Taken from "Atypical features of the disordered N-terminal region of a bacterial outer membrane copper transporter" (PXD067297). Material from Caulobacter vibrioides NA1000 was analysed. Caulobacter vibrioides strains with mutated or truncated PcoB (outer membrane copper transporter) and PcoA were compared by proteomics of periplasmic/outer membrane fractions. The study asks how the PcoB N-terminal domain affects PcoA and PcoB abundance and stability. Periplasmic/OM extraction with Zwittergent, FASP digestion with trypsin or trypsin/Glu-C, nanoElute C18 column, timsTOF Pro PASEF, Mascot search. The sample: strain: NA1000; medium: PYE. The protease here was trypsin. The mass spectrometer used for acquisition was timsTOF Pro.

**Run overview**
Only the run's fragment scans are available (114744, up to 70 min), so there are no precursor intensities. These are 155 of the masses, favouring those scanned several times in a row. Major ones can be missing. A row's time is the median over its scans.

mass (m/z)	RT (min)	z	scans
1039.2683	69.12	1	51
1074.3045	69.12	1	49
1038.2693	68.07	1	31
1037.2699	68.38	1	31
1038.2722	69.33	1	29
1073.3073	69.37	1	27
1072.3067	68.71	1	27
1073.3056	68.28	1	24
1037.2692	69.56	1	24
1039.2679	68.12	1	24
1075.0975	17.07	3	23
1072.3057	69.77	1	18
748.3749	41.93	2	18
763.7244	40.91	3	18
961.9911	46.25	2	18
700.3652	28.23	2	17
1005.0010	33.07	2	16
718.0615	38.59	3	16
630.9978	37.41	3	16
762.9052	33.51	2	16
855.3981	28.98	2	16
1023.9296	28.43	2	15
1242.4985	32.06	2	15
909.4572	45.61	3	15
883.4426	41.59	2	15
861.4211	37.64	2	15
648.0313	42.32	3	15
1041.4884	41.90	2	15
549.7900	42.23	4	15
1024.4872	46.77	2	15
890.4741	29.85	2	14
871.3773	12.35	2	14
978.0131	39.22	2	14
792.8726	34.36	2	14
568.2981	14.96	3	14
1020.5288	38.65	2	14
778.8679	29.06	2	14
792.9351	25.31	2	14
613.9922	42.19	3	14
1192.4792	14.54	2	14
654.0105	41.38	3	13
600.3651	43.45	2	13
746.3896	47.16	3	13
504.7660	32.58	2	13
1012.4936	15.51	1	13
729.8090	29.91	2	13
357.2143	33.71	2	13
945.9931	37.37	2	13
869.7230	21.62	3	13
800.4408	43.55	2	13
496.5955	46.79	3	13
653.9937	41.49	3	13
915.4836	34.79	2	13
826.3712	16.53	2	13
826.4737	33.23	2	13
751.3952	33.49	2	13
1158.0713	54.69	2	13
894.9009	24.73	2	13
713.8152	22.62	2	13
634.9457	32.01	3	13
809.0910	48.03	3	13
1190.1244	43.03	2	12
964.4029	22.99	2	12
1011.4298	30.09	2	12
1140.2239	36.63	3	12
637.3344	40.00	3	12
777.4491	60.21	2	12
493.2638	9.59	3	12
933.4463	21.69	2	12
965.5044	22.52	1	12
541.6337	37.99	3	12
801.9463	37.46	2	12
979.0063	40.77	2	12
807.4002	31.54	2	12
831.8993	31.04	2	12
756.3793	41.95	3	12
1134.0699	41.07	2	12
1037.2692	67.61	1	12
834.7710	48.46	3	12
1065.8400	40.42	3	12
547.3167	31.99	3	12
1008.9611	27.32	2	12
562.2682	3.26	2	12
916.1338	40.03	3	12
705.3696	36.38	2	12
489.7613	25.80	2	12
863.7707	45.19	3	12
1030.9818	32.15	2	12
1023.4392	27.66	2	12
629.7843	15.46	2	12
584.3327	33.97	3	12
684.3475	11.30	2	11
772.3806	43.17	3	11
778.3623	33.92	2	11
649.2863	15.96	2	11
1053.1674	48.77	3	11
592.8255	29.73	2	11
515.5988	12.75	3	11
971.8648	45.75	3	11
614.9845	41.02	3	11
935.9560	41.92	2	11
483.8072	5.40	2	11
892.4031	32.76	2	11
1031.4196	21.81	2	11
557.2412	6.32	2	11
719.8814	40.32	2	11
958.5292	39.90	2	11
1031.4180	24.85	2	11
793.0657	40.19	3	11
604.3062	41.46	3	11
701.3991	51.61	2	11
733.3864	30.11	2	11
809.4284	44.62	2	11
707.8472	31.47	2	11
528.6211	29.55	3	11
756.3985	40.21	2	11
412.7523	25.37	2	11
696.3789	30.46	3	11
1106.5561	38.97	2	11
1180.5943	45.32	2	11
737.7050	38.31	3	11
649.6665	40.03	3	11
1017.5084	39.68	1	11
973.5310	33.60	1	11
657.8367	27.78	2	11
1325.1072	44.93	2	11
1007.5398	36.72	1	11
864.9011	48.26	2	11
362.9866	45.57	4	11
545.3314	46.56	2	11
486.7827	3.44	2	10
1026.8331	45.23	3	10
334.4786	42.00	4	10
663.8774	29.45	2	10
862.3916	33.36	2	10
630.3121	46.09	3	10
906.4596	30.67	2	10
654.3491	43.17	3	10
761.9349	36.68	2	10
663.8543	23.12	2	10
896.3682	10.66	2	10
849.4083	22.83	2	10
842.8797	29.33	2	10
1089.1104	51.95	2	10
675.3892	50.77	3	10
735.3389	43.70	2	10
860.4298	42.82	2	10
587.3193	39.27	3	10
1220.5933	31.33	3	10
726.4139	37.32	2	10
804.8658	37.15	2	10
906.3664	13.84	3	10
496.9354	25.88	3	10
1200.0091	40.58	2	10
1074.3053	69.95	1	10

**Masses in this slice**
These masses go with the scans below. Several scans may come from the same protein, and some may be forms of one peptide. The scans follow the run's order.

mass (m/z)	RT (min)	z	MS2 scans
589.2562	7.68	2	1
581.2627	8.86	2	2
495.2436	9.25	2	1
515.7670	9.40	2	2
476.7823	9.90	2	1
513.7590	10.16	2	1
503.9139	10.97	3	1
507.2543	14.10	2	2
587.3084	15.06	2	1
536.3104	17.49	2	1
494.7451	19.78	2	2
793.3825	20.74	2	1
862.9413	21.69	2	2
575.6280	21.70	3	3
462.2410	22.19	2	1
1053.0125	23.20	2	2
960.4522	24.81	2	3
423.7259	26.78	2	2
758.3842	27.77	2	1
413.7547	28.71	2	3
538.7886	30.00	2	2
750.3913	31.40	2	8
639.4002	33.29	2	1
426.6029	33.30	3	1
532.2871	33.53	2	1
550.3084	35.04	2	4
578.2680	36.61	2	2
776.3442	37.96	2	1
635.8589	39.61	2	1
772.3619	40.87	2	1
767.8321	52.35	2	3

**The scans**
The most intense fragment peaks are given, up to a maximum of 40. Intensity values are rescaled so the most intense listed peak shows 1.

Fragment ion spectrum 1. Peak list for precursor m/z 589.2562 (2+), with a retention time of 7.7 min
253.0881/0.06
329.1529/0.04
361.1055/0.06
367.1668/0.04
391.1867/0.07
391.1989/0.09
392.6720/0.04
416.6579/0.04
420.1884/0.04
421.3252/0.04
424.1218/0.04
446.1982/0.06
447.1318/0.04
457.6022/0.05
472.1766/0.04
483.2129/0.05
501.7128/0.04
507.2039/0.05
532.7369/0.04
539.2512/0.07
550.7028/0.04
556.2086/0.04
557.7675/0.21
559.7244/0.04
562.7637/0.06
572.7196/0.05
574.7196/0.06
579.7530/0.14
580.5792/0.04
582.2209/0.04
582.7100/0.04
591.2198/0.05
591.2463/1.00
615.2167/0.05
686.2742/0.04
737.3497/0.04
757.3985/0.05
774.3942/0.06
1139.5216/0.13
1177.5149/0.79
Match: HDSTSTGTPM[Oxidation]K (90%)
From: S-formylglutathione hydrolase (CCNA_02600, A0A0H3CB24)
Peak assignments: y3 = 391.1989 | y7 = 737.3497 | b2 = 253.0881 | b7 = 686.2742 | y8-64 = 774.3942 | b10-18(2+) = 507.2039 | precursor = 1177.5149

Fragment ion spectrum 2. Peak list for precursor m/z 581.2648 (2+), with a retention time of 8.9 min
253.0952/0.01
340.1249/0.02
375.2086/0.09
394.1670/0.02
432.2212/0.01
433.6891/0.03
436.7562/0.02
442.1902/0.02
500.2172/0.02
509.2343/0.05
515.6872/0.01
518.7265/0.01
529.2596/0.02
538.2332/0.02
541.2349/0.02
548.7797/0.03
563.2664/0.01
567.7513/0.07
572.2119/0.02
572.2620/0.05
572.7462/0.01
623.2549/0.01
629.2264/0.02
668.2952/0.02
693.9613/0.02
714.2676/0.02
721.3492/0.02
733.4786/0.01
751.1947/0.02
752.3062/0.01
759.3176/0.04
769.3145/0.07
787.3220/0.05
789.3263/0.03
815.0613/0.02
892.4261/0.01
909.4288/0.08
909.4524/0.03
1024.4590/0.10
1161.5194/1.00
Match: HDSTSTGTPMK (99%)
From: S-formylglutathione hydrolase (CCNA_02600, A0A0H3CB24)
Peak assignments: y3 = 375.2086 | y7 = 721.3492 | y9 = 909.4288 | y10 = 1024.4590 | b2 = 253.0952 | b3 = 340.1249 | b8 = 787.3220 | b8(2+) = 394.1670 | b8-18 = 769.3145 | b9-18(2+) = 433.6891 | precursor-18(2+) = 572.2620 | precursor-17(2+) = 572.7462 | precursor = 1161.5194

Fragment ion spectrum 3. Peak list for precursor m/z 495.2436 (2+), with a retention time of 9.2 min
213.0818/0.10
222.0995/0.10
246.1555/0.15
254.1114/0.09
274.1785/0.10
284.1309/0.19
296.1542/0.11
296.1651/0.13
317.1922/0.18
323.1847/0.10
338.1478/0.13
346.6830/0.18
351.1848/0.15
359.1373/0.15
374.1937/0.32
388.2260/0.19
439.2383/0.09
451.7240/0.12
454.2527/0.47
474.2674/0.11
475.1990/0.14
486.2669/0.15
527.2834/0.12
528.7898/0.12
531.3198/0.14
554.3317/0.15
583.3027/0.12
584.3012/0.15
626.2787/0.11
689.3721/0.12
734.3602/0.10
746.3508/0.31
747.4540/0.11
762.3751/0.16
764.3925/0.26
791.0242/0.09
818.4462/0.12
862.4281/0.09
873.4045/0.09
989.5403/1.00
Match: SGVYEHAAR (99%)
From: S-formylglutathione hydrolase (CCNA_02600, A0A0H3CB24)
Peak assignments: y2 = 246.1555 | y3 = 317.1922 | y4 = 454.2527 | y5 = 583.3027 | y6 = 746.3508 | y8(2+) = 451.7240

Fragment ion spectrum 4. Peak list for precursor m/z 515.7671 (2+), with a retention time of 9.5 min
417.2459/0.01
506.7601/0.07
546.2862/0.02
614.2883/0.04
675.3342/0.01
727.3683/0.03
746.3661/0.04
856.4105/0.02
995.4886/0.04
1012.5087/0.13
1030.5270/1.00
Match: QRAEELER (99%)
From: Lysozyme inhibitor LprI-like N-terminal domain-containing protein (CCNA_03086, A0A0H3CCB9)
Peak assignments: y3 = 417.2459 | y4 = 546.2862 | y5 = 675.3342 | y6 = 746.3661 | b5 = 614.2883 | b6 = 727.3683 | b7 = 856.4105 | precursor-18(2+) = 506.7601 | precursor = 1030.5270

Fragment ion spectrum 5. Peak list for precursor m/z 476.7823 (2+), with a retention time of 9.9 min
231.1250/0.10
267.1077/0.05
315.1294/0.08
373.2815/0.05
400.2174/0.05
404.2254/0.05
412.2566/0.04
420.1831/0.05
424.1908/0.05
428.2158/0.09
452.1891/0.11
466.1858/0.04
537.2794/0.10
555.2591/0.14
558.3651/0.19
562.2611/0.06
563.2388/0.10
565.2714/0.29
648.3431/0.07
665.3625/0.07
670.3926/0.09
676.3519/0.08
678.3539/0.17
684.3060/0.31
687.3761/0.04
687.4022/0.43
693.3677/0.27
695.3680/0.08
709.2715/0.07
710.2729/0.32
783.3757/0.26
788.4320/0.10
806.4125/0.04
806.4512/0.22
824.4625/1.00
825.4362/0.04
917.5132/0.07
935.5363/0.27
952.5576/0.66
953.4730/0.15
Match: KHEANLLK (99%)
From: Lipoprotein (CCNA_03167, A0A0H3CCJ3)
Peak assignments: y3 = 373.2815 | y5 = 558.3651 | y6 = 687.4022 | y7 = 824.4625 | b6 = 693.3677 | b7 = 806.4512 | y7-17(2+) = 404.2254 | precursor = 952.5576 | int(EAN) = 315.1294 | int(ANLL) = 412.2566 | int(EANL) = 428.2158 | int(HEAN) = 452.1891

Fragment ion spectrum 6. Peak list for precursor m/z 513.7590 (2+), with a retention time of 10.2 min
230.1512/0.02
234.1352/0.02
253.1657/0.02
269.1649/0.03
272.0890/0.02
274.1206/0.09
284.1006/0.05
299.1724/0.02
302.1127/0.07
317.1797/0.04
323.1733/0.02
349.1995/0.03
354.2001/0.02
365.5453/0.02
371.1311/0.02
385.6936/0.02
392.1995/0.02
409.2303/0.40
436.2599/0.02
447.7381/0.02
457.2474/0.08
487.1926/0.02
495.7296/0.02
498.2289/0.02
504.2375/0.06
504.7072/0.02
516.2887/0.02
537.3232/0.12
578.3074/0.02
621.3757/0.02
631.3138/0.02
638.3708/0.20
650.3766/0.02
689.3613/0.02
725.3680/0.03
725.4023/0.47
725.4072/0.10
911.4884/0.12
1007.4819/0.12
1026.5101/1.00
Match: DWSTKPHR (99%)
From: Lipoprotein (CCNA_03167, A0A0H3CCJ3)
Peak assignments: y3 = 409.2303 | y4 = 537.3232 | y4(2+) = 269.1649 | y5 = 638.3708 | y6 = 725.4072 | y7 = 911.4884 | b2 = 302.1127 | y3-17 = 392.1995 | y6-18(2+) = 354.2001 | b2-18 = 284.1006 | b3-18 = 371.1311 | a2 = 274.1206 | precursor = 1026.5101 | int(STK-18) = 299.1724 | int(STK) = 317.1797

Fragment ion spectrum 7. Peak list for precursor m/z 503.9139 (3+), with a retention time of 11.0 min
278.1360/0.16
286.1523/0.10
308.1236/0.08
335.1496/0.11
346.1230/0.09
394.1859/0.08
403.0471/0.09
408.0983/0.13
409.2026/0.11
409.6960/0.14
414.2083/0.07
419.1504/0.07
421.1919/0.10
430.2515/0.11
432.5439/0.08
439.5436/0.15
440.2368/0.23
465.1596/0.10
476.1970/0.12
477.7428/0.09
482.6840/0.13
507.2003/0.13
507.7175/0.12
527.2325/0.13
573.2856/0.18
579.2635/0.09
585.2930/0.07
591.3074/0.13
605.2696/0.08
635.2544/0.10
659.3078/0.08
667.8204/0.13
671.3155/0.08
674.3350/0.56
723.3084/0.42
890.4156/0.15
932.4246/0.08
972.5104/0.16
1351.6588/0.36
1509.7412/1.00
Match: SAGNHAQGLAYHGAR (55%)
From: L-threonine dehydratase catabolic TdcB (CCNA_03750, A0A0H3CE74), if the peptide is right
Peak assignments: y4 = 440.2368 | y6 = 674.3350 | y9 = 972.5104 | y13 = 1351.6588 | b8 = 723.3084 | y3-17 = 286.1523 | y8-17(2+) = 414.2083 | y13-17(2+) = 667.8204 | b9-18(2+) = 409.6960 | b10-17 = 890.4156 | b11-17(2+) = 527.2325 | b14-18(2+) = 659.3078 | int(HAQG) = 394.1859

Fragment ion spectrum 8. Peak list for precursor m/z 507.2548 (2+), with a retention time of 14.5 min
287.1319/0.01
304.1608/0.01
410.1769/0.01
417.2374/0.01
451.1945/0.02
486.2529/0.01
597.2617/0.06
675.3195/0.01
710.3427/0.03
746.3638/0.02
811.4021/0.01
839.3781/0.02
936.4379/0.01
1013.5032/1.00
Compared with scan 4, this peptide measures about 17.02 Da lighter. The peaks in common include scan 4's y3, y5 and y6. Shifted by that mass: that scan's b5 to 597.2617, b6 to 710.3427, b7 to 839.3781.
Match: [Gln->pyro-Glu]-QRAEELER (99%)
From: Lysozyme inhibitor LprI-like N-terminal domain-containing protein (CCNA_03086, A0A0H3CCB9)
Peak assignments: y2 = 304.1608 | y3 = 417.2374 | y5 = 675.3195 | y6 = 746.3638 | b5 = 597.2617 | b6 = 710.3427 | b7 = 839.3781 | y2-17 = 287.1319 | b4-17 = 451.1945

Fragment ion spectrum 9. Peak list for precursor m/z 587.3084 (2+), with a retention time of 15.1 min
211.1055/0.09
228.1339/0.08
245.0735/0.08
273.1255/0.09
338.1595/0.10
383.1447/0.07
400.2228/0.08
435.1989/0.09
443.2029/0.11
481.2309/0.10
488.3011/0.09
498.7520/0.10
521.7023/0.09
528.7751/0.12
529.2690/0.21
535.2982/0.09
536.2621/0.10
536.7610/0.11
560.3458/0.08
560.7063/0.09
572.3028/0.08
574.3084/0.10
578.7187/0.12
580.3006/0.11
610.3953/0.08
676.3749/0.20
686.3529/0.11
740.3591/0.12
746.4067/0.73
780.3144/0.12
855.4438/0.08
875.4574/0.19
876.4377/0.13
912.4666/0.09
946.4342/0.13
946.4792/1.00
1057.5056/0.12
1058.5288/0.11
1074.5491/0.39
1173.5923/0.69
Match: VQAEADAQTIK (99%)
From: Beta-lactamase family protein (CCNA_03183, A0A0H3CE61)
Peak assignments: y5 = 560.3458 | y7 = 746.4067 | y8 = 875.4574 | y9 = 946.4792 | y10 = 1074.5491 | b2 = 228.1339 | y10-17 = 1057.5056 | y10-18(2+) = 528.7751 | y10-17(2+) = 529.2690 | b2-17 = 211.1055

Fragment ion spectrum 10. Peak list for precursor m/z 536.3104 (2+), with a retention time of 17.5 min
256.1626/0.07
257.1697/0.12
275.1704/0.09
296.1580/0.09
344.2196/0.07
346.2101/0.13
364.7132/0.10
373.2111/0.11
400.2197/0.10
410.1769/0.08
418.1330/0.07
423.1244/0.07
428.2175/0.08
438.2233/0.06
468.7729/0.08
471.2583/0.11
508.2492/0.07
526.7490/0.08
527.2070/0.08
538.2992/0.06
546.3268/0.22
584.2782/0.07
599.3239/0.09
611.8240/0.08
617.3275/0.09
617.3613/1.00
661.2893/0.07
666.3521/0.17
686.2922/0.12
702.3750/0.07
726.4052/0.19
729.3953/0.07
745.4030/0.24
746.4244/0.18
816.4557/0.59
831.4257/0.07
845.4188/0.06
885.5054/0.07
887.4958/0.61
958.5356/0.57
Match: IAAAQASLAQK (99%)
From: Cobalt-zinc-cadmium resistance protein czcC (CCNA_02471, A0A0H3CAK6)
Peak assignments: y2 = 275.1704 | y3 = 346.2101 | y5 = 546.3268 | y6 = 617.3613 | y7(2+) = 373.2111 | y8 = 816.4557 | y9 = 887.4958 | y10 = 958.5356 | b3 = 256.1626 | b8 = 726.4052 | y8-17(2+) = 400.2197 | y10-17(2+) = 471.2583

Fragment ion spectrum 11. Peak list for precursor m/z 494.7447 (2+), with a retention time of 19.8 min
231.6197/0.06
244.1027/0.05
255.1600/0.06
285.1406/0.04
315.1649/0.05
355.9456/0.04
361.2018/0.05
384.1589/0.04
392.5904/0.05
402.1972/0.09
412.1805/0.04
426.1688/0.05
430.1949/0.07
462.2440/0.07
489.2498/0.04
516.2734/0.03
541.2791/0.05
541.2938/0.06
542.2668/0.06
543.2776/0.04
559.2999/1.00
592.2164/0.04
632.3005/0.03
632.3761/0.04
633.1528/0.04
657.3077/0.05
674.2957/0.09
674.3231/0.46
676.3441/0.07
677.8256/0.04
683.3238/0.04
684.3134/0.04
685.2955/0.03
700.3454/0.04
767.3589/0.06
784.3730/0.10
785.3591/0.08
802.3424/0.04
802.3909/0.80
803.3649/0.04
Match: SVQDPTWR (99%)
From: Cobalt-zinc-cadmium resistance protein czcC (CCNA_02471, A0A0H3CAK6)
Peak assignments: y2 = 361.2018 | y3 = 462.2440 | y4 = 559.2999 | y5 = 674.3231 | y6 = 802.3909 | b3 = 315.1649 | b4 = 430.1949 | y4-18 = 541.2938 | y4-17 = 542.2668 | y5-17 = 657.3077 | y6-18 = 784.3730 | y6-17 = 785.3591 | b4-18 = 412.1805 | a4 = 402.1972

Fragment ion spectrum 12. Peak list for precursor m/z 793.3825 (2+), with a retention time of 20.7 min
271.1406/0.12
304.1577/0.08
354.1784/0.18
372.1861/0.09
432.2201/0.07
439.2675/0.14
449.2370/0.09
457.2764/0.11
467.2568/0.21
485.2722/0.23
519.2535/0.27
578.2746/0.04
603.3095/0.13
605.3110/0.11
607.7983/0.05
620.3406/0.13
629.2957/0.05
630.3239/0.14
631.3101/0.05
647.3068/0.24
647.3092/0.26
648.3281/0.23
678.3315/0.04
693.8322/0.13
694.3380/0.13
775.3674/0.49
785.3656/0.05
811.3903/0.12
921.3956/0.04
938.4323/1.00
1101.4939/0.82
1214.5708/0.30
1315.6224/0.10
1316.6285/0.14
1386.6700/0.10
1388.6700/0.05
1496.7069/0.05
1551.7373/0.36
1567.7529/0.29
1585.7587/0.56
Match: AQATLYYQQSQER (99%)
From: Cobalt-zinc-cadmium resistance protein czcC (CCNA_02471, A0A0H3CAK6)
Peak assignments: y2 = 304.1577 | y3 = 432.2201 | y4 = 519.2535 | y5 = 647.3092 | y6 = 775.3674 | y7 = 938.4323 | y8 = 1101.4939 | y9 = 1214.5708 | y9(2+) = 607.7983 | y10 = 1315.6224 | y11 = 1386.6700 | y11(2+) = 693.8322 | b3 = 271.1406 | b4 = 372.1861 | b5 = 485.2722 | b6 = 648.3281 | b7 = 811.3903 | y5-18 = 629.2957 | y7-17 = 921.3956 | y12-18 = 1496.7069 | b4-18 = 354.1784 | b5-18 = 467.2568 | b6-18 = 630.3239 | b6-17 = 631.3101 | a5 = 457.2764 | a6 = 620.3406 | precursor = 1585.7587 | int(ATLY) = 449.2370 | y11(2+)+i = 694.3380 | y10+i = 1316.6285

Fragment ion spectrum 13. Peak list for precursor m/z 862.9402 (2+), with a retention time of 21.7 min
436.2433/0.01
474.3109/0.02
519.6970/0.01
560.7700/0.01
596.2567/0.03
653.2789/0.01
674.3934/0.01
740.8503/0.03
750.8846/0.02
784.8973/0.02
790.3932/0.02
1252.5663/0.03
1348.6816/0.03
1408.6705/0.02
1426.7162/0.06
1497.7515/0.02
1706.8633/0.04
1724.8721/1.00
Match: GVAAHC[Carbamidomethyl]GGQTIAEGVAVK (90%)
From: L-threonine dehydratase catabolic TdcB (CCNA_03750, A0A0H3CE74)
Peak assignments: y14 = 1426.7162 | y15 = 1497.7515 | y16(2+) = 784.8973 | b6 = 596.2567 | b7 = 653.2789 | b13 = 1252.5663 | b15 = 1408.6705 | y15-17(2+) = 740.8503 | precursor = 1724.8721

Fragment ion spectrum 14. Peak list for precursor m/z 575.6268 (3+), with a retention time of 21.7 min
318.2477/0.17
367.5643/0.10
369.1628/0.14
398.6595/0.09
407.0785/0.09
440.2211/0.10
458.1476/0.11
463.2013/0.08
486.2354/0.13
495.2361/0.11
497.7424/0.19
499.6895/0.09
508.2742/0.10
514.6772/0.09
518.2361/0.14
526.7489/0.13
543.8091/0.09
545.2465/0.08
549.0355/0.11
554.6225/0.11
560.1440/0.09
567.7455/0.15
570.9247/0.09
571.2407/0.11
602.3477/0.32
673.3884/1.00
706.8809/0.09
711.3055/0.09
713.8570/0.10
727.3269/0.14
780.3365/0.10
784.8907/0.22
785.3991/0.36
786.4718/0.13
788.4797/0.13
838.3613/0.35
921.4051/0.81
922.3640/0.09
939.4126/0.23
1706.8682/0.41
Match: GVAAHC[Carbamidomethyl]GGQTIAEGVAVK (90%)
From: L-threonine dehydratase catabolic TdcB (CCNA_03750, A0A0H3CE74)
Peak assignments: y6 = 602.3477 | y7 = 673.3884 | y8 = 786.4718 | y14(2+) = 713.8570 | y16(2+) = 784.8907 | b9 = 838.3613 | b10 = 939.4126 | b11(2+) = 526.7489 | b10-18 = 921.4051 | b11-17(2+) = 518.2361 | y16(2+)+i = 785.3991

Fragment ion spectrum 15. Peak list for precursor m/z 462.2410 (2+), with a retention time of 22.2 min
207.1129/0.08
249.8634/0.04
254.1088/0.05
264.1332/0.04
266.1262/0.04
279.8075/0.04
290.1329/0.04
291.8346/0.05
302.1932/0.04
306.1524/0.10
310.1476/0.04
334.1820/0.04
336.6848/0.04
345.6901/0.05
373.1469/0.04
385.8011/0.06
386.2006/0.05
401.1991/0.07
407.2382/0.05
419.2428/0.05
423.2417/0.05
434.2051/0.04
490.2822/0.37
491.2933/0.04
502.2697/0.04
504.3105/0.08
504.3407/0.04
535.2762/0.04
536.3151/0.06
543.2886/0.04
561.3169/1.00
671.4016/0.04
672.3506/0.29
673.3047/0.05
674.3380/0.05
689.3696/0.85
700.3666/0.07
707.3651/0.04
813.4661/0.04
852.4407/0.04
Match: AYQAALMR (99%)
From: Lysozyme inhibitor LprI-like N-terminal domain-containing protein (CCNA_03086, A0A0H3CCB9)
Peak assignments: y3 = 419.2428 | y4 = 490.2822 | y5 = 561.3169 | y6 = 689.3696 | y7 = 852.4407 | b4 = 434.2051 | y6-17 = 672.3506 | y6-17(2+) = 336.6848 | a2 = 207.1129

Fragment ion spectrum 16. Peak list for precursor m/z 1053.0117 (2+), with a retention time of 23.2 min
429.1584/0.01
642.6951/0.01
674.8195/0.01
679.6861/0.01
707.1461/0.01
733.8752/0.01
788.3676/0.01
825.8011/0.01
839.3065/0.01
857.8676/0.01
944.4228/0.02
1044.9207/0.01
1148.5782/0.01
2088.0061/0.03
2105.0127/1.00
Match: GKVTDVENNPPTAYDETVR (60%)
From: Lipoprotein (CCNA_03167, A0A0H3CCJ3), if the peptide is right
Peak assignments: y10 = 1148.5782 | precursor = 2105.0127

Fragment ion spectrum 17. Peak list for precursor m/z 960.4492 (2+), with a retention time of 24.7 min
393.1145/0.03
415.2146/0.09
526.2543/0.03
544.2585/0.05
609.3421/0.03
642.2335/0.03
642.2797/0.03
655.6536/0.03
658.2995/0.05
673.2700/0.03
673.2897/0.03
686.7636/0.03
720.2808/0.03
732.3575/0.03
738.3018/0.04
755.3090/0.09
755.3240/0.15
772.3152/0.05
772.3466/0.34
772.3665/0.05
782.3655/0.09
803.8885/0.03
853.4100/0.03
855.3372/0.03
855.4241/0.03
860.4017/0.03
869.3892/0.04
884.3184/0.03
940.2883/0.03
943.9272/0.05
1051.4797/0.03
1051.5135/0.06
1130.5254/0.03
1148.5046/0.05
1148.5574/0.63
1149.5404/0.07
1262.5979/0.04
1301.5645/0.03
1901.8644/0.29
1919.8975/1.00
Match: VTDVENNPPTAYDETVR (99%)
From: Lipoprotein (CCNA_03167, A0A0H3CCJ3)
Peak assignments: y6 = 782.3655 | y7 = 853.4100 | y9 = 1051.5135 | y9(2+) = 526.2543 | y10 = 1148.5574 | y11 = 1262.5979 | y15(2+) = 860.4017 | b4 = 415.2146 | b5 = 544.2585 | b6 = 658.2995 | b7 = 772.3466 | b8 = 869.3892 | y10-18 = 1130.5254 | b7-17 = 755.3240 | precursor = 1919.8975

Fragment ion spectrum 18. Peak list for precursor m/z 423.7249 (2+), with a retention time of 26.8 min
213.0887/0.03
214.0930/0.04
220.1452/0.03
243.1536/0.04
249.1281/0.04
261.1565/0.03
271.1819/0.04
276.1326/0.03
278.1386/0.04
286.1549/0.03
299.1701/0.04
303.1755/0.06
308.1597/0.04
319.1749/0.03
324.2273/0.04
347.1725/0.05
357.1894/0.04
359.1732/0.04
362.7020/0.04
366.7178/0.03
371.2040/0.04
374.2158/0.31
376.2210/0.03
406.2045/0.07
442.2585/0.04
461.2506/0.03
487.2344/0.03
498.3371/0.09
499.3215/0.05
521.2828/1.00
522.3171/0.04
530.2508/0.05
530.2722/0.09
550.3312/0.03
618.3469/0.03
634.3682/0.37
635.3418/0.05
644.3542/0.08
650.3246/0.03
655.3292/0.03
Match: DPLFAGAR (99%)
From: Cobalt-zinc-cadmium resistance protein czcC (CCNA_02471, A0A0H3CAK6)
Peak assignments: y3 = 303.1755 | y4 = 374.2158 | y5 = 521.2828 | y6 = 634.3682 | b2 = 213.0887 | y3-17 = 286.1549 | y4-17 = 357.1894 | b3-18 = 308.1597 | int(FAG) = 276.1326 | int(FAGA) = 347.1725

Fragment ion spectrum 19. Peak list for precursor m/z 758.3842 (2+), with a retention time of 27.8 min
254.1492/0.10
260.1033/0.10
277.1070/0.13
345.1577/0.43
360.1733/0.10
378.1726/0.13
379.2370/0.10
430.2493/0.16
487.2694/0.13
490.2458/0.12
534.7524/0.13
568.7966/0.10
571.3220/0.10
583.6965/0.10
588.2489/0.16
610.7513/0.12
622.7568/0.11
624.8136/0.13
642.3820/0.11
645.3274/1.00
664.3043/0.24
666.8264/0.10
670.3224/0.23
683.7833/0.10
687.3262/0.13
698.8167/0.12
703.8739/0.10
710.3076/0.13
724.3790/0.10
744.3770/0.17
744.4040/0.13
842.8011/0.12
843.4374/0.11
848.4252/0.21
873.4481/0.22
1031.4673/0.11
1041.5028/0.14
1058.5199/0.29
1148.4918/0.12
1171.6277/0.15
Match: IAC[Carbamidomethyl]IGQEVGVQDAR (90%)
From: Lysozyme inhibitor LprI-like N-terminal domain-containing protein (CCNA_03086, A0A0H3CCB9)
Peak assignments: y6 = 645.3274 | y7 = 744.4040 | y8 = 873.4481 | y10 = 1058.5199 | y11 = 1171.6277 | b3 = 345.1577 | y10-17 = 1041.5028

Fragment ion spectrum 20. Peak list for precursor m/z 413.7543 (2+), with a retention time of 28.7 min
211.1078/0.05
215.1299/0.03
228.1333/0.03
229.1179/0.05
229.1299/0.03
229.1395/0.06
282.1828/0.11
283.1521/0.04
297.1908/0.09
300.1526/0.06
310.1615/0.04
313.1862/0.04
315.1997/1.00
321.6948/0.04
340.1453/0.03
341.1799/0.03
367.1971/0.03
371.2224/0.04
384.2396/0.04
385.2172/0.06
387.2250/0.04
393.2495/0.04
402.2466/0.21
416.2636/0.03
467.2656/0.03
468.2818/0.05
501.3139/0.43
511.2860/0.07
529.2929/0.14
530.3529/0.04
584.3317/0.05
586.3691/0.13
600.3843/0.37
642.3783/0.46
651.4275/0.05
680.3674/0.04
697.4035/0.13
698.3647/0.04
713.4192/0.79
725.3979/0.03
Match: LALDVPAK (99%)
From: L-threonine dehydratase catabolic TdcB (CCNA_03750, A0A0H3CE74)
Peak assignments: y3 = 315.1997 | y5 = 529.2929 | y6 = 642.3783 | y6(2+) = 321.6948 | y7 = 713.4192 | y3-18 = 297.1908 | y5-18 = 511.2860 | y6-17(2+) = 313.1862 | int(LD) = 229.1179 | int(ALD) = 300.1526

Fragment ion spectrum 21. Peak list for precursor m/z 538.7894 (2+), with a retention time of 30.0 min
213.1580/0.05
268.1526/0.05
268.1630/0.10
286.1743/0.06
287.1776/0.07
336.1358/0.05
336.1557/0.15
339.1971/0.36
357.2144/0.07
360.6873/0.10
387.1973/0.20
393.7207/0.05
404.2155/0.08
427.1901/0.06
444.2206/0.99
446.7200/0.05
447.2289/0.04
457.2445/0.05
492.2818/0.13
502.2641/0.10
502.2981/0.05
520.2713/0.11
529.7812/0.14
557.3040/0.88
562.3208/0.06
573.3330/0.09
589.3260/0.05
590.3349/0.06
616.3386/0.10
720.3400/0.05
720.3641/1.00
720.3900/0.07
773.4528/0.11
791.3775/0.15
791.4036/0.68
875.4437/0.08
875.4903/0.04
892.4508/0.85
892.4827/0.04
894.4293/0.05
Match: ALTAYLGPDR (99%)
From: S-formylglutathione hydrolase (CCNA_02600, A0A0H3CB24)
Peak assignments: y3 = 387.1973 | y4 = 444.2206 | y5 = 557.3040 | y6 = 720.3641 | y6(2+) = 360.6873 | y7 = 791.4036 | y8 = 892.4508 | b3 = 286.1743 | b4 = 357.2144 | b5 = 520.2713 | y4-17 = 427.1901 | b3-18 = 268.1630 | b4-18 = 339.1971 | b5-18 = 502.2641 | a5 = 492.2818 | precursor-18(2+) = 529.7812 | int(TAY) = 336.1557

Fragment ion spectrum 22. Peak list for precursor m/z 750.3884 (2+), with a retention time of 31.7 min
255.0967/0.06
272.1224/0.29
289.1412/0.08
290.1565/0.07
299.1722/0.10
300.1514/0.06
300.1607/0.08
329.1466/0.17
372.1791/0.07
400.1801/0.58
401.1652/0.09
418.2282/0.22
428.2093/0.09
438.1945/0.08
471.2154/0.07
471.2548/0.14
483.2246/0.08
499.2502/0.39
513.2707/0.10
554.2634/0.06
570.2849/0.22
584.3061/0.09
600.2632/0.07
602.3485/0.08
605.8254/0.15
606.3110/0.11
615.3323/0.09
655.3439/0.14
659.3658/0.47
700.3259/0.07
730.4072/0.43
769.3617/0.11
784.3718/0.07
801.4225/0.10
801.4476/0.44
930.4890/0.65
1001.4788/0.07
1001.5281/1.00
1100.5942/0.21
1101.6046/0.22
Match: AEAQVAEAAGALAEAK (99%)
From: Cobalt-zinc-cadmium resistance protein czcC (CCNA_02471, A0A0H3CAK6)
Peak assignments: y4 = 418.2282 | y6 = 602.3485 | y7 = 659.3658 | y8 = 730.4072 | y9 = 801.4476 | y10 = 930.4890 | y11 = 1001.5281 | y12 = 1100.5942 | b3 = 272.1224 | b4 = 400.1801 | b5 = 499.2502 | b6 = 570.2849 | y13-18(2+) = 605.8254 | y13-17(2+) = 606.3110 | a5 = 471.2548 | int(AQV) = 299.1722 | int(EAQ) = 329.1466 | int(EAQV) = 428.2093 | y12+i = 1101.6046

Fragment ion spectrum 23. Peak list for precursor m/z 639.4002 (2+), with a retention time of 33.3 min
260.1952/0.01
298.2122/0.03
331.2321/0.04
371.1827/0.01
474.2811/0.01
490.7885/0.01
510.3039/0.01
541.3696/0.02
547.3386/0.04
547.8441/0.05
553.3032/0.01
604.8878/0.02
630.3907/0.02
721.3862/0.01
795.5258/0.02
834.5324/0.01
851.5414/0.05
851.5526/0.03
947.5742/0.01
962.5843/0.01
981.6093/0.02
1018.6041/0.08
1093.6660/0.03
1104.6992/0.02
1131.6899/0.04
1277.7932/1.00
Match: ALLEGPRPIALK (99%)
From: Ribonuclease BN (CCNA_01916, A0A0H3CAM7)
Peak assignments: y2 = 260.1952 | y3 = 331.2321 | y5 = 541.3696 | y8 = 851.5414 | y9(2+) = 490.7885 | y10 = 1093.6660 | y10(2+) = 547.3386 | b3 = 298.2122 | b9 = 947.5742 | b9(2+) = 474.2811 | b10 = 1018.6041 | b11 = 1131.6899 | y9-18 = 962.5843 | precursor-18(2+) = 630.3907 | precursor = 1277.7932 | y10(2+)+i = 547.8441

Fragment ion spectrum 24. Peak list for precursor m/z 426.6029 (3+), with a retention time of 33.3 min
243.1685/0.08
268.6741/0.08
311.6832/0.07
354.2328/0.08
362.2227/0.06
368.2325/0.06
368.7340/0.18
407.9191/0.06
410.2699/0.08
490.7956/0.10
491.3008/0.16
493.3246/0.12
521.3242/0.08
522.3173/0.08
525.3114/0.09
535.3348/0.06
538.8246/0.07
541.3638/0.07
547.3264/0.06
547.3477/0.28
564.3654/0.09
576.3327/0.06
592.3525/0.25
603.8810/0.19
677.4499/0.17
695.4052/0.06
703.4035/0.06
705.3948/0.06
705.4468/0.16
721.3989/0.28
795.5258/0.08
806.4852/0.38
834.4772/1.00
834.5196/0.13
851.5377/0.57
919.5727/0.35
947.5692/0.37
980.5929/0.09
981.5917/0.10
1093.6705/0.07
The same neutral mass as scan 23, at another charge and at about the same time. The peaks in common include that scan's b9, y5, y8, y9(2+), y10 and y10(2+).
Match: ALLEGPRPIALK (99%)
From: Ribonuclease BN (CCNA_01916, A0A0H3CAM7)
Peak assignments: y5 = 541.3638 | y8 = 851.5377 | y9 = 980.5929 | y9(2+) = 490.7956 | y10 = 1093.6705 | y10(2+) = 547.3477 | y11(2+) = 603.8810 | b8 = 834.4772 | b9 = 947.5692 | y2-17 = 243.1685 | y8-17 = 834.5196 | y10-17(2+) = 538.8246 | a8 = 806.4852 | a9 = 919.5727 | int(PRPIA) = 535.3348 | y9+i = 981.5917

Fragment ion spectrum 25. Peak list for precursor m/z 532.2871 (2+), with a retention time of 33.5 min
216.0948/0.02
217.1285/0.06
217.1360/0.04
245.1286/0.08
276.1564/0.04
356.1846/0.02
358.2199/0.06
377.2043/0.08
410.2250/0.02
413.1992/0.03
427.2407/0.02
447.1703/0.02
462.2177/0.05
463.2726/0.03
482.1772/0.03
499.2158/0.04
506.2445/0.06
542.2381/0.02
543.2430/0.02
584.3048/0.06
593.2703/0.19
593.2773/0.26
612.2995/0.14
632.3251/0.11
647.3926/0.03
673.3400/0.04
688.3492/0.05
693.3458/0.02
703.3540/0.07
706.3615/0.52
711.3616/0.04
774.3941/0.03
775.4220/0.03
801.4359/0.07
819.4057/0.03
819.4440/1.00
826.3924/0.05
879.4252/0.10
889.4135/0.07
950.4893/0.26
Match: LMLLSETEK (99%)
From: L-threonine dehydratase catabolic TdcB (CCNA_03750, A0A0H3CE74)
Peak assignments: y2 = 276.1564 | y3 = 377.2043 | y4 = 506.2445 | y5 = 593.2773 | y6 = 706.3615 | y7 = 819.4440 | y7(2+) = 410.2250 | y8 = 950.4893 | b2 = 245.1286 | b3 = 358.2199 | y6-18 = 688.3492 | y7-18 = 801.4359 | a2 = 217.1360 | int(SETE) = 447.1703

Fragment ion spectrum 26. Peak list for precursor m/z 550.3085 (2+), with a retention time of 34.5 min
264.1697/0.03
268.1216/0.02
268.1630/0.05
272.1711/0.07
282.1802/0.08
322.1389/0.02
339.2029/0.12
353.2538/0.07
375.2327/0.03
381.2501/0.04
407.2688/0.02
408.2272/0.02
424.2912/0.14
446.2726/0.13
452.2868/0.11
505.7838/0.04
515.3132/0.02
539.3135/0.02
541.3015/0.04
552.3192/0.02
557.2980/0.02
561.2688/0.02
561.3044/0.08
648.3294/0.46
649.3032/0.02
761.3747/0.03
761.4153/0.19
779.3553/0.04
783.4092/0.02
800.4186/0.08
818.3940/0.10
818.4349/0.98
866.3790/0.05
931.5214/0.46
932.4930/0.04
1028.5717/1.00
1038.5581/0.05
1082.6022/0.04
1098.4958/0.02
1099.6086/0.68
Match: APLGLSDALSR (99%)
From: Cobalt-zinc-cadmium resistance protein czcC (CCNA_02471, A0A0H3CAK6)
Peak assignments: y3 = 375.2327 | y4 = 446.2726 | y5 = 561.3044 | y6 = 648.3294 | y7 = 761.4153 | y8 = 818.4349 | y9 = 931.5214 | y10 = 1028.5717 | b3 = 282.1802 | b4 = 339.2029 | b5 = 452.2868 | b6 = 539.3135 | y8-18 = 800.4186 | y10-18(2+) = 505.7838 | b3-18 = 264.1697 | a5 = 424.2912 | precursor-18(2+) = 541.3015 | precursor = 1099.6086 | int(PLG) = 268.1630 | int(PLGL) = 381.2501

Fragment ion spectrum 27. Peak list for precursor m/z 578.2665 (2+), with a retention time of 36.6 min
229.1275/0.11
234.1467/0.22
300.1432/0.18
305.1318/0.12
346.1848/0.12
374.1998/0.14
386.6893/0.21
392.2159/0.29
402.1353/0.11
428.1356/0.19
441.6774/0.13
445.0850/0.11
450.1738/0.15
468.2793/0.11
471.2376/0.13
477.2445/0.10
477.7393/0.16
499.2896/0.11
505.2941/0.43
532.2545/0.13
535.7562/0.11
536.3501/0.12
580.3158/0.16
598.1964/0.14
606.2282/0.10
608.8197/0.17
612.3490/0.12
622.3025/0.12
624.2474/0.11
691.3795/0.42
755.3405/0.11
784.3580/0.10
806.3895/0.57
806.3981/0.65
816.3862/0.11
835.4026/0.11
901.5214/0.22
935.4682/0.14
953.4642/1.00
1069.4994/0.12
Match: SDFDWIASSK (99%)
From: Beta-lactamase family protein (CCNA_03183, A0A0H3CE61)
Peak assignments: y2 = 234.1467 | y4 = 392.2159 | y5 = 505.2941 | y6 = 691.3795 | y7 = 806.3981 | y8 = 953.4642 | y8(2+) = 477.2445 | y4-18 = 374.1998 | y8-18 = 935.4682

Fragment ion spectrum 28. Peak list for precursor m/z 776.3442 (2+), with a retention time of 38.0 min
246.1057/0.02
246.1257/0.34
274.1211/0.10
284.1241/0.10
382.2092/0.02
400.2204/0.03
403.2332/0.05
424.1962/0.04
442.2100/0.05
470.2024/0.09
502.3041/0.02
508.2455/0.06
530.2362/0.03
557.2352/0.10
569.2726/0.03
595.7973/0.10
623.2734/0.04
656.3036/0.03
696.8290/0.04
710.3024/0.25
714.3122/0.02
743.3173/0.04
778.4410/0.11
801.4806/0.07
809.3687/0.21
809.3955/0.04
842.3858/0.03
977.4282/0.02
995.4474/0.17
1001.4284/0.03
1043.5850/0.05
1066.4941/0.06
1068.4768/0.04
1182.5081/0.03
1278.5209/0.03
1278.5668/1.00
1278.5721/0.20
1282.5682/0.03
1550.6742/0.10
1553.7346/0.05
Match: C[Carbamidomethyl]LPDAWVSDTEMK (99%)
From: Lipoprotein (CCNA_03167, A0A0H3CCJ3)
Peak assignments: y4 = 508.2455 | y5 = 623.2734 | y6 = 710.3024 | y7 = 809.3687 | y8 = 995.4474 | y9 = 1066.4941 | y11 = 1278.5668 | b2 = 274.1211 | b5 = 557.2352 | b6 = 743.3173 | b7 = 842.3858 | y8-18 = 977.4282 | a2 = 246.1257 | int(PDA) = 284.1241 | int(PDAW) = 470.2024 | int(PDAWV) = 569.2726 | int(PDAWVS) = 656.3036

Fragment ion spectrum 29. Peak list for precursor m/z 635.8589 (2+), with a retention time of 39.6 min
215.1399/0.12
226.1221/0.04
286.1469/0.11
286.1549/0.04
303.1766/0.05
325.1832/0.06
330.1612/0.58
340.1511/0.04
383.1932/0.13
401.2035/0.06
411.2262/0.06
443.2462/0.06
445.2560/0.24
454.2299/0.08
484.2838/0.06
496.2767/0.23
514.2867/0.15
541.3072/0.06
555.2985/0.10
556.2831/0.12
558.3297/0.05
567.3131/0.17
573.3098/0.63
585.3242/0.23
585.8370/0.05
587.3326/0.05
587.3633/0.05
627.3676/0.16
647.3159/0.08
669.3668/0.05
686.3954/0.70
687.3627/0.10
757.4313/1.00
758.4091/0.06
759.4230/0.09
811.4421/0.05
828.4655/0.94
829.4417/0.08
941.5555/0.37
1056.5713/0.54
Match: TLDLAAIQAAAGR (99%)
From: L-threonine dehydratase catabolic TdcB (CCNA_03750, A0A0H3CE74)
Peak assignments: y3 = 303.1766 | y5 = 445.2560 | y6 = 573.3098 | y7 = 686.3954 | y8 = 757.4313 | y9 = 828.4655 | y10 = 941.5555 | y11 = 1056.5713 | b2 = 215.1399 | b3 = 330.1612 | b4 = 443.2462 | b5 = 514.2867 | b6 = 585.3242 | y3-17 = 286.1549 | y6-17 = 556.2831 | y7-17 = 669.3668 | y9-17 = 811.4421 | b5-18 = 496.2767 | b6-18 = 567.3131

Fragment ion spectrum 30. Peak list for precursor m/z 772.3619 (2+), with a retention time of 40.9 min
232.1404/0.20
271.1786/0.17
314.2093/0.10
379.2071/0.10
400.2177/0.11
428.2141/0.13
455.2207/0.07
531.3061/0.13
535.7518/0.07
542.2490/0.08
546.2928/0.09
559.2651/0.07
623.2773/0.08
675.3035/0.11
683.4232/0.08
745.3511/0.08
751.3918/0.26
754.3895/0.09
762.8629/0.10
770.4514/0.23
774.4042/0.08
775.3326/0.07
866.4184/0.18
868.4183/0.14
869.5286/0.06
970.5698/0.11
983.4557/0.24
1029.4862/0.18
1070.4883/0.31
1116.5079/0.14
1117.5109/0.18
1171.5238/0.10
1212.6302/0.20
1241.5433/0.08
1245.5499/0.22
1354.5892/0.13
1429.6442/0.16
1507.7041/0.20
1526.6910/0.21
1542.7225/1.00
Match: GAGIESYDGYGLWR (90%)
From: Lipoprotein (CCNA_03167, A0A0H3CCJ3)
Peak assignments: y4 = 531.3061 | y6 = 751.3918 | y7 = 866.4184 | y8 = 1029.4862 | y9 = 1116.5079 | y10 = 1245.5499 | y10(2+) = 623.2773 | b5 = 428.2141 | b8-18 = 775.3326 | a5 = 400.2177 | y9+i = 1117.5109
Likely also present: TIVMETVSGIAAPVR (2+), giving b3 = 314.2093 | y7 = 683.4232 | y8 = 770.4514 | b7 = 774.4042 | y10 = 970.5698

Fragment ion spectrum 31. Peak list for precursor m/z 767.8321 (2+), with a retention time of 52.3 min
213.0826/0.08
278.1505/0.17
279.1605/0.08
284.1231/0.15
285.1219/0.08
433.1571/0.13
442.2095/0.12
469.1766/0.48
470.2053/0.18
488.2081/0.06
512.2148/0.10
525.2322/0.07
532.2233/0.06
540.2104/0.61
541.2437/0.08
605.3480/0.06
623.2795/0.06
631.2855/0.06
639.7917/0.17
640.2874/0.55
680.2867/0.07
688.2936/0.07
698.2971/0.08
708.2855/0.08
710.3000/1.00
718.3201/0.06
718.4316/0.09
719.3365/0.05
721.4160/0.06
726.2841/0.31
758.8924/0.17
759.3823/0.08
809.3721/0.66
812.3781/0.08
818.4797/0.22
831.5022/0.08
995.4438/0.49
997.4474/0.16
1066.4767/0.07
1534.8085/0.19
Compared with scan 28, this peptide measures about 17.02 Da lighter. Recurring here: that scan's y5, y6, y7, y8 and y9. Shifted by that mass: scan 28's b5 to 540.2104, b6 to 726.2841.
Match: C[Pyro-carbamidomethyl]LPDAWVSDTEMK (75%)
From: Lipoprotein (CCNA_03167, A0A0H3CCJ3), if the peptide is right
Peak assignments: y2 = 278.1505 | y5 = 623.2795 | y6 = 710.3000 | y7 = 809.3721 | y8 = 995.4438 | y9 = 1066.4767 | y11(2+) = 639.7917 | b4 = 469.1766 | b5 = 540.2104 | b6 = 726.2841 | y9-17(2+) = 525.2322 | y11-17(2+) = 631.2855 | b6-18 = 708.2855 | a5 = 512.2148 | a6 = 698.2971 | int(PDA) = 284.1231 | int(SDTE) = 433.1571 | int(PDAW) = 470.2053

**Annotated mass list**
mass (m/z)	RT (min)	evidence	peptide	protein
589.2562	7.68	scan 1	HDSTSTGTPM[Oxidation]K	S-formylglutathione hydrolase (A0A0H3CB24)
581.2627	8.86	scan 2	HDSTSTGTPMK	S-formylglutathione hydrolase (A0A0H3CB24)
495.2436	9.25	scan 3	SGVYEHAAR	S-formylglutathione hydrolase (A0A0H3CB24)
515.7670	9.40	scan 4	QRAEELER	Lysozyme inhibitor LprI-like N-terminal domain-containing protein (A0A0H3CCB9)
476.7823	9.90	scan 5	KHEANLLK	Lipoprotein (A0A0H3CCJ3)
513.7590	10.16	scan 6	DWSTKPHR	Lipoprotein (A0A0H3CCJ3)
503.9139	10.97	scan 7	SAGNHAQGLAYHGAR (uncertain)	L-threonine dehydratase catabolic TdcB (A0A0H3CE74), if the peptide is right
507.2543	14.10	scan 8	[Gln->pyro-Glu]-QRAEELER	Lysozyme inhibitor LprI-like N-terminal domain-containing protein (A0A0H3CCB9)
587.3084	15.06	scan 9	VQAEADAQTIK	Beta-lactamase family protein (A0A0H3CE61)
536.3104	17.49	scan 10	IAAAQASLAQK	Cobalt-zinc-cadmium resistance protein czcC (A0A0H3CAK6)
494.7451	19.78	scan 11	SVQDPTWR	Cobalt-zinc-cadmium resistance protein czcC (A0A0H3CAK6)
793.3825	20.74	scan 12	AQATLYYQQSQER	Cobalt-zinc-cadmium resistance protein czcC (A0A0H3CAK6)
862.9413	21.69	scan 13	GVAAHC[Carbamidomethyl]GGQTIAEGVAVK	L-threonine dehydratase catabolic TdcB (A0A0H3CE74)
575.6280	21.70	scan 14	GVAAHC[Carbamidomethyl]GGQTIAEGVAVK	L-threonine dehydratase catabolic TdcB (A0A0H3CE74)
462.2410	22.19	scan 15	AYQAALMR	Lysozyme inhibitor LprI-like N-terminal domain-containing protein (A0A0H3CCB9)
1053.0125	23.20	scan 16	GKVTDVENNPPTAYDETVR (uncertain)	Lipoprotein (A0A0H3CCJ3), if the peptide is right
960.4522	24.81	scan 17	VTDVENNPPTAYDETVR	Lipoprotein (A0A0H3CCJ3)
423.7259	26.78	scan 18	DPLFAGAR	Cobalt-zinc-cadmium resistance protein czcC (A0A0H3CAK6)
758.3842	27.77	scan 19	IAC[Carbamidomethyl]IGQEVGVQDAR	Lysozyme inhibitor LprI-like N-terminal domain-containing protein (A0A0H3CCB9)
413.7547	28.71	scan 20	LALDVPAK	L-threonine dehydratase catabolic TdcB (A0A0H3CE74)
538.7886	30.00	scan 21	ALTAYLGPDR	S-formylglutathione hydrolase (A0A0H3CB24)
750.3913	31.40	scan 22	AEAQVAEAAGALAEAK	Cobalt-zinc-cadmium resistance protein czcC (A0A0H3CAK6)
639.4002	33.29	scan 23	ALLEGPRPIALK	Ribonuclease BN (A0A0H3CAM7)
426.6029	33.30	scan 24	ALLEGPRPIALK	Ribonuclease BN (A0A0H3CAM7)
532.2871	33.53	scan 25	LMLLSETEK	L-threonine dehydratase catabolic TdcB (A0A0H3CE74)
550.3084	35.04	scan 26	APLGLSDALSR	Cobalt-zinc-cadmium resistance protein czcC (A0A0H3CAK6)
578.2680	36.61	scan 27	SDFDWIASSK	Beta-lactamase family protein (A0A0H3CE61)
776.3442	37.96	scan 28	C[Carbamidomethyl]LPDAWVSDTEMK	Lipoprotein (A0A0H3CCJ3)
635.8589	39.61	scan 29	TLDLAAIQAAAGR	L-threonine dehydratase catabolic TdcB (A0A0H3CE74)
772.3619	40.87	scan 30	GAGIESYDGYGLWR	Lipoprotein (A0A0H3CCJ3)
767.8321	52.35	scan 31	C[Pyro-carbamidomethyl]LPDAWVSDTEMK (uncertain)	Lipoprotein (A0A0H3CCJ3), if the peptide is right

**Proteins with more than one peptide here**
- Scans 1, 2, 3 and 21: 3 peptides of S-formylglutathione hydrolase (CCNA_02600, A0A0H3CB24). These scans cover residues 21-31, 63-71 and 184-193 of its 277 residues.
- Scans 4, 8, 15 and 19: 3 peptides of Lysozyme inhibitor LprI-like N-terminal domain-containing protein (CCNA_03086, A0A0H3CCB9). These scans cover residues 61-74, 78-85 and 136-143 of its 148 residues.
- Scans 5, 6, 17, 28 and 30: 5 peptides of Lipoprotein (CCNA_03167, A0A0H3CCJ3). These scans cover residues 69-76, 149-162, 189-196, 204-216 and 260-276 of its 284 residues. Scans 16 and 31 may belong here too.
- Scans 9 and 27: 2 peptides of Beta-lactamase family protein (CCNA_03183, A0A0H3CE61). These scans cover residues 396-405 and 407-417 of its 536 residues.
- Scans 10, 11, 12, 18, 22 and 26: 6 peptides of Cobalt-zinc-cadmium resistance protein czcC (CCNA_02471, A0A0H3CAK6). These scans cover residues 30-40, 92-104, 177-200, 265-272 and 329-339 of its 421 residues.
- Scans 13, 14, 20, 25 and 29: 4 peptides of L-threonine dehydratase catabolic TdcB (CCNA_03750, A0A0H3CE74). These scans cover residues 2-14, 60-68, 216-233 and 360-367 of its 400 residues. Scan 7 may belong here too.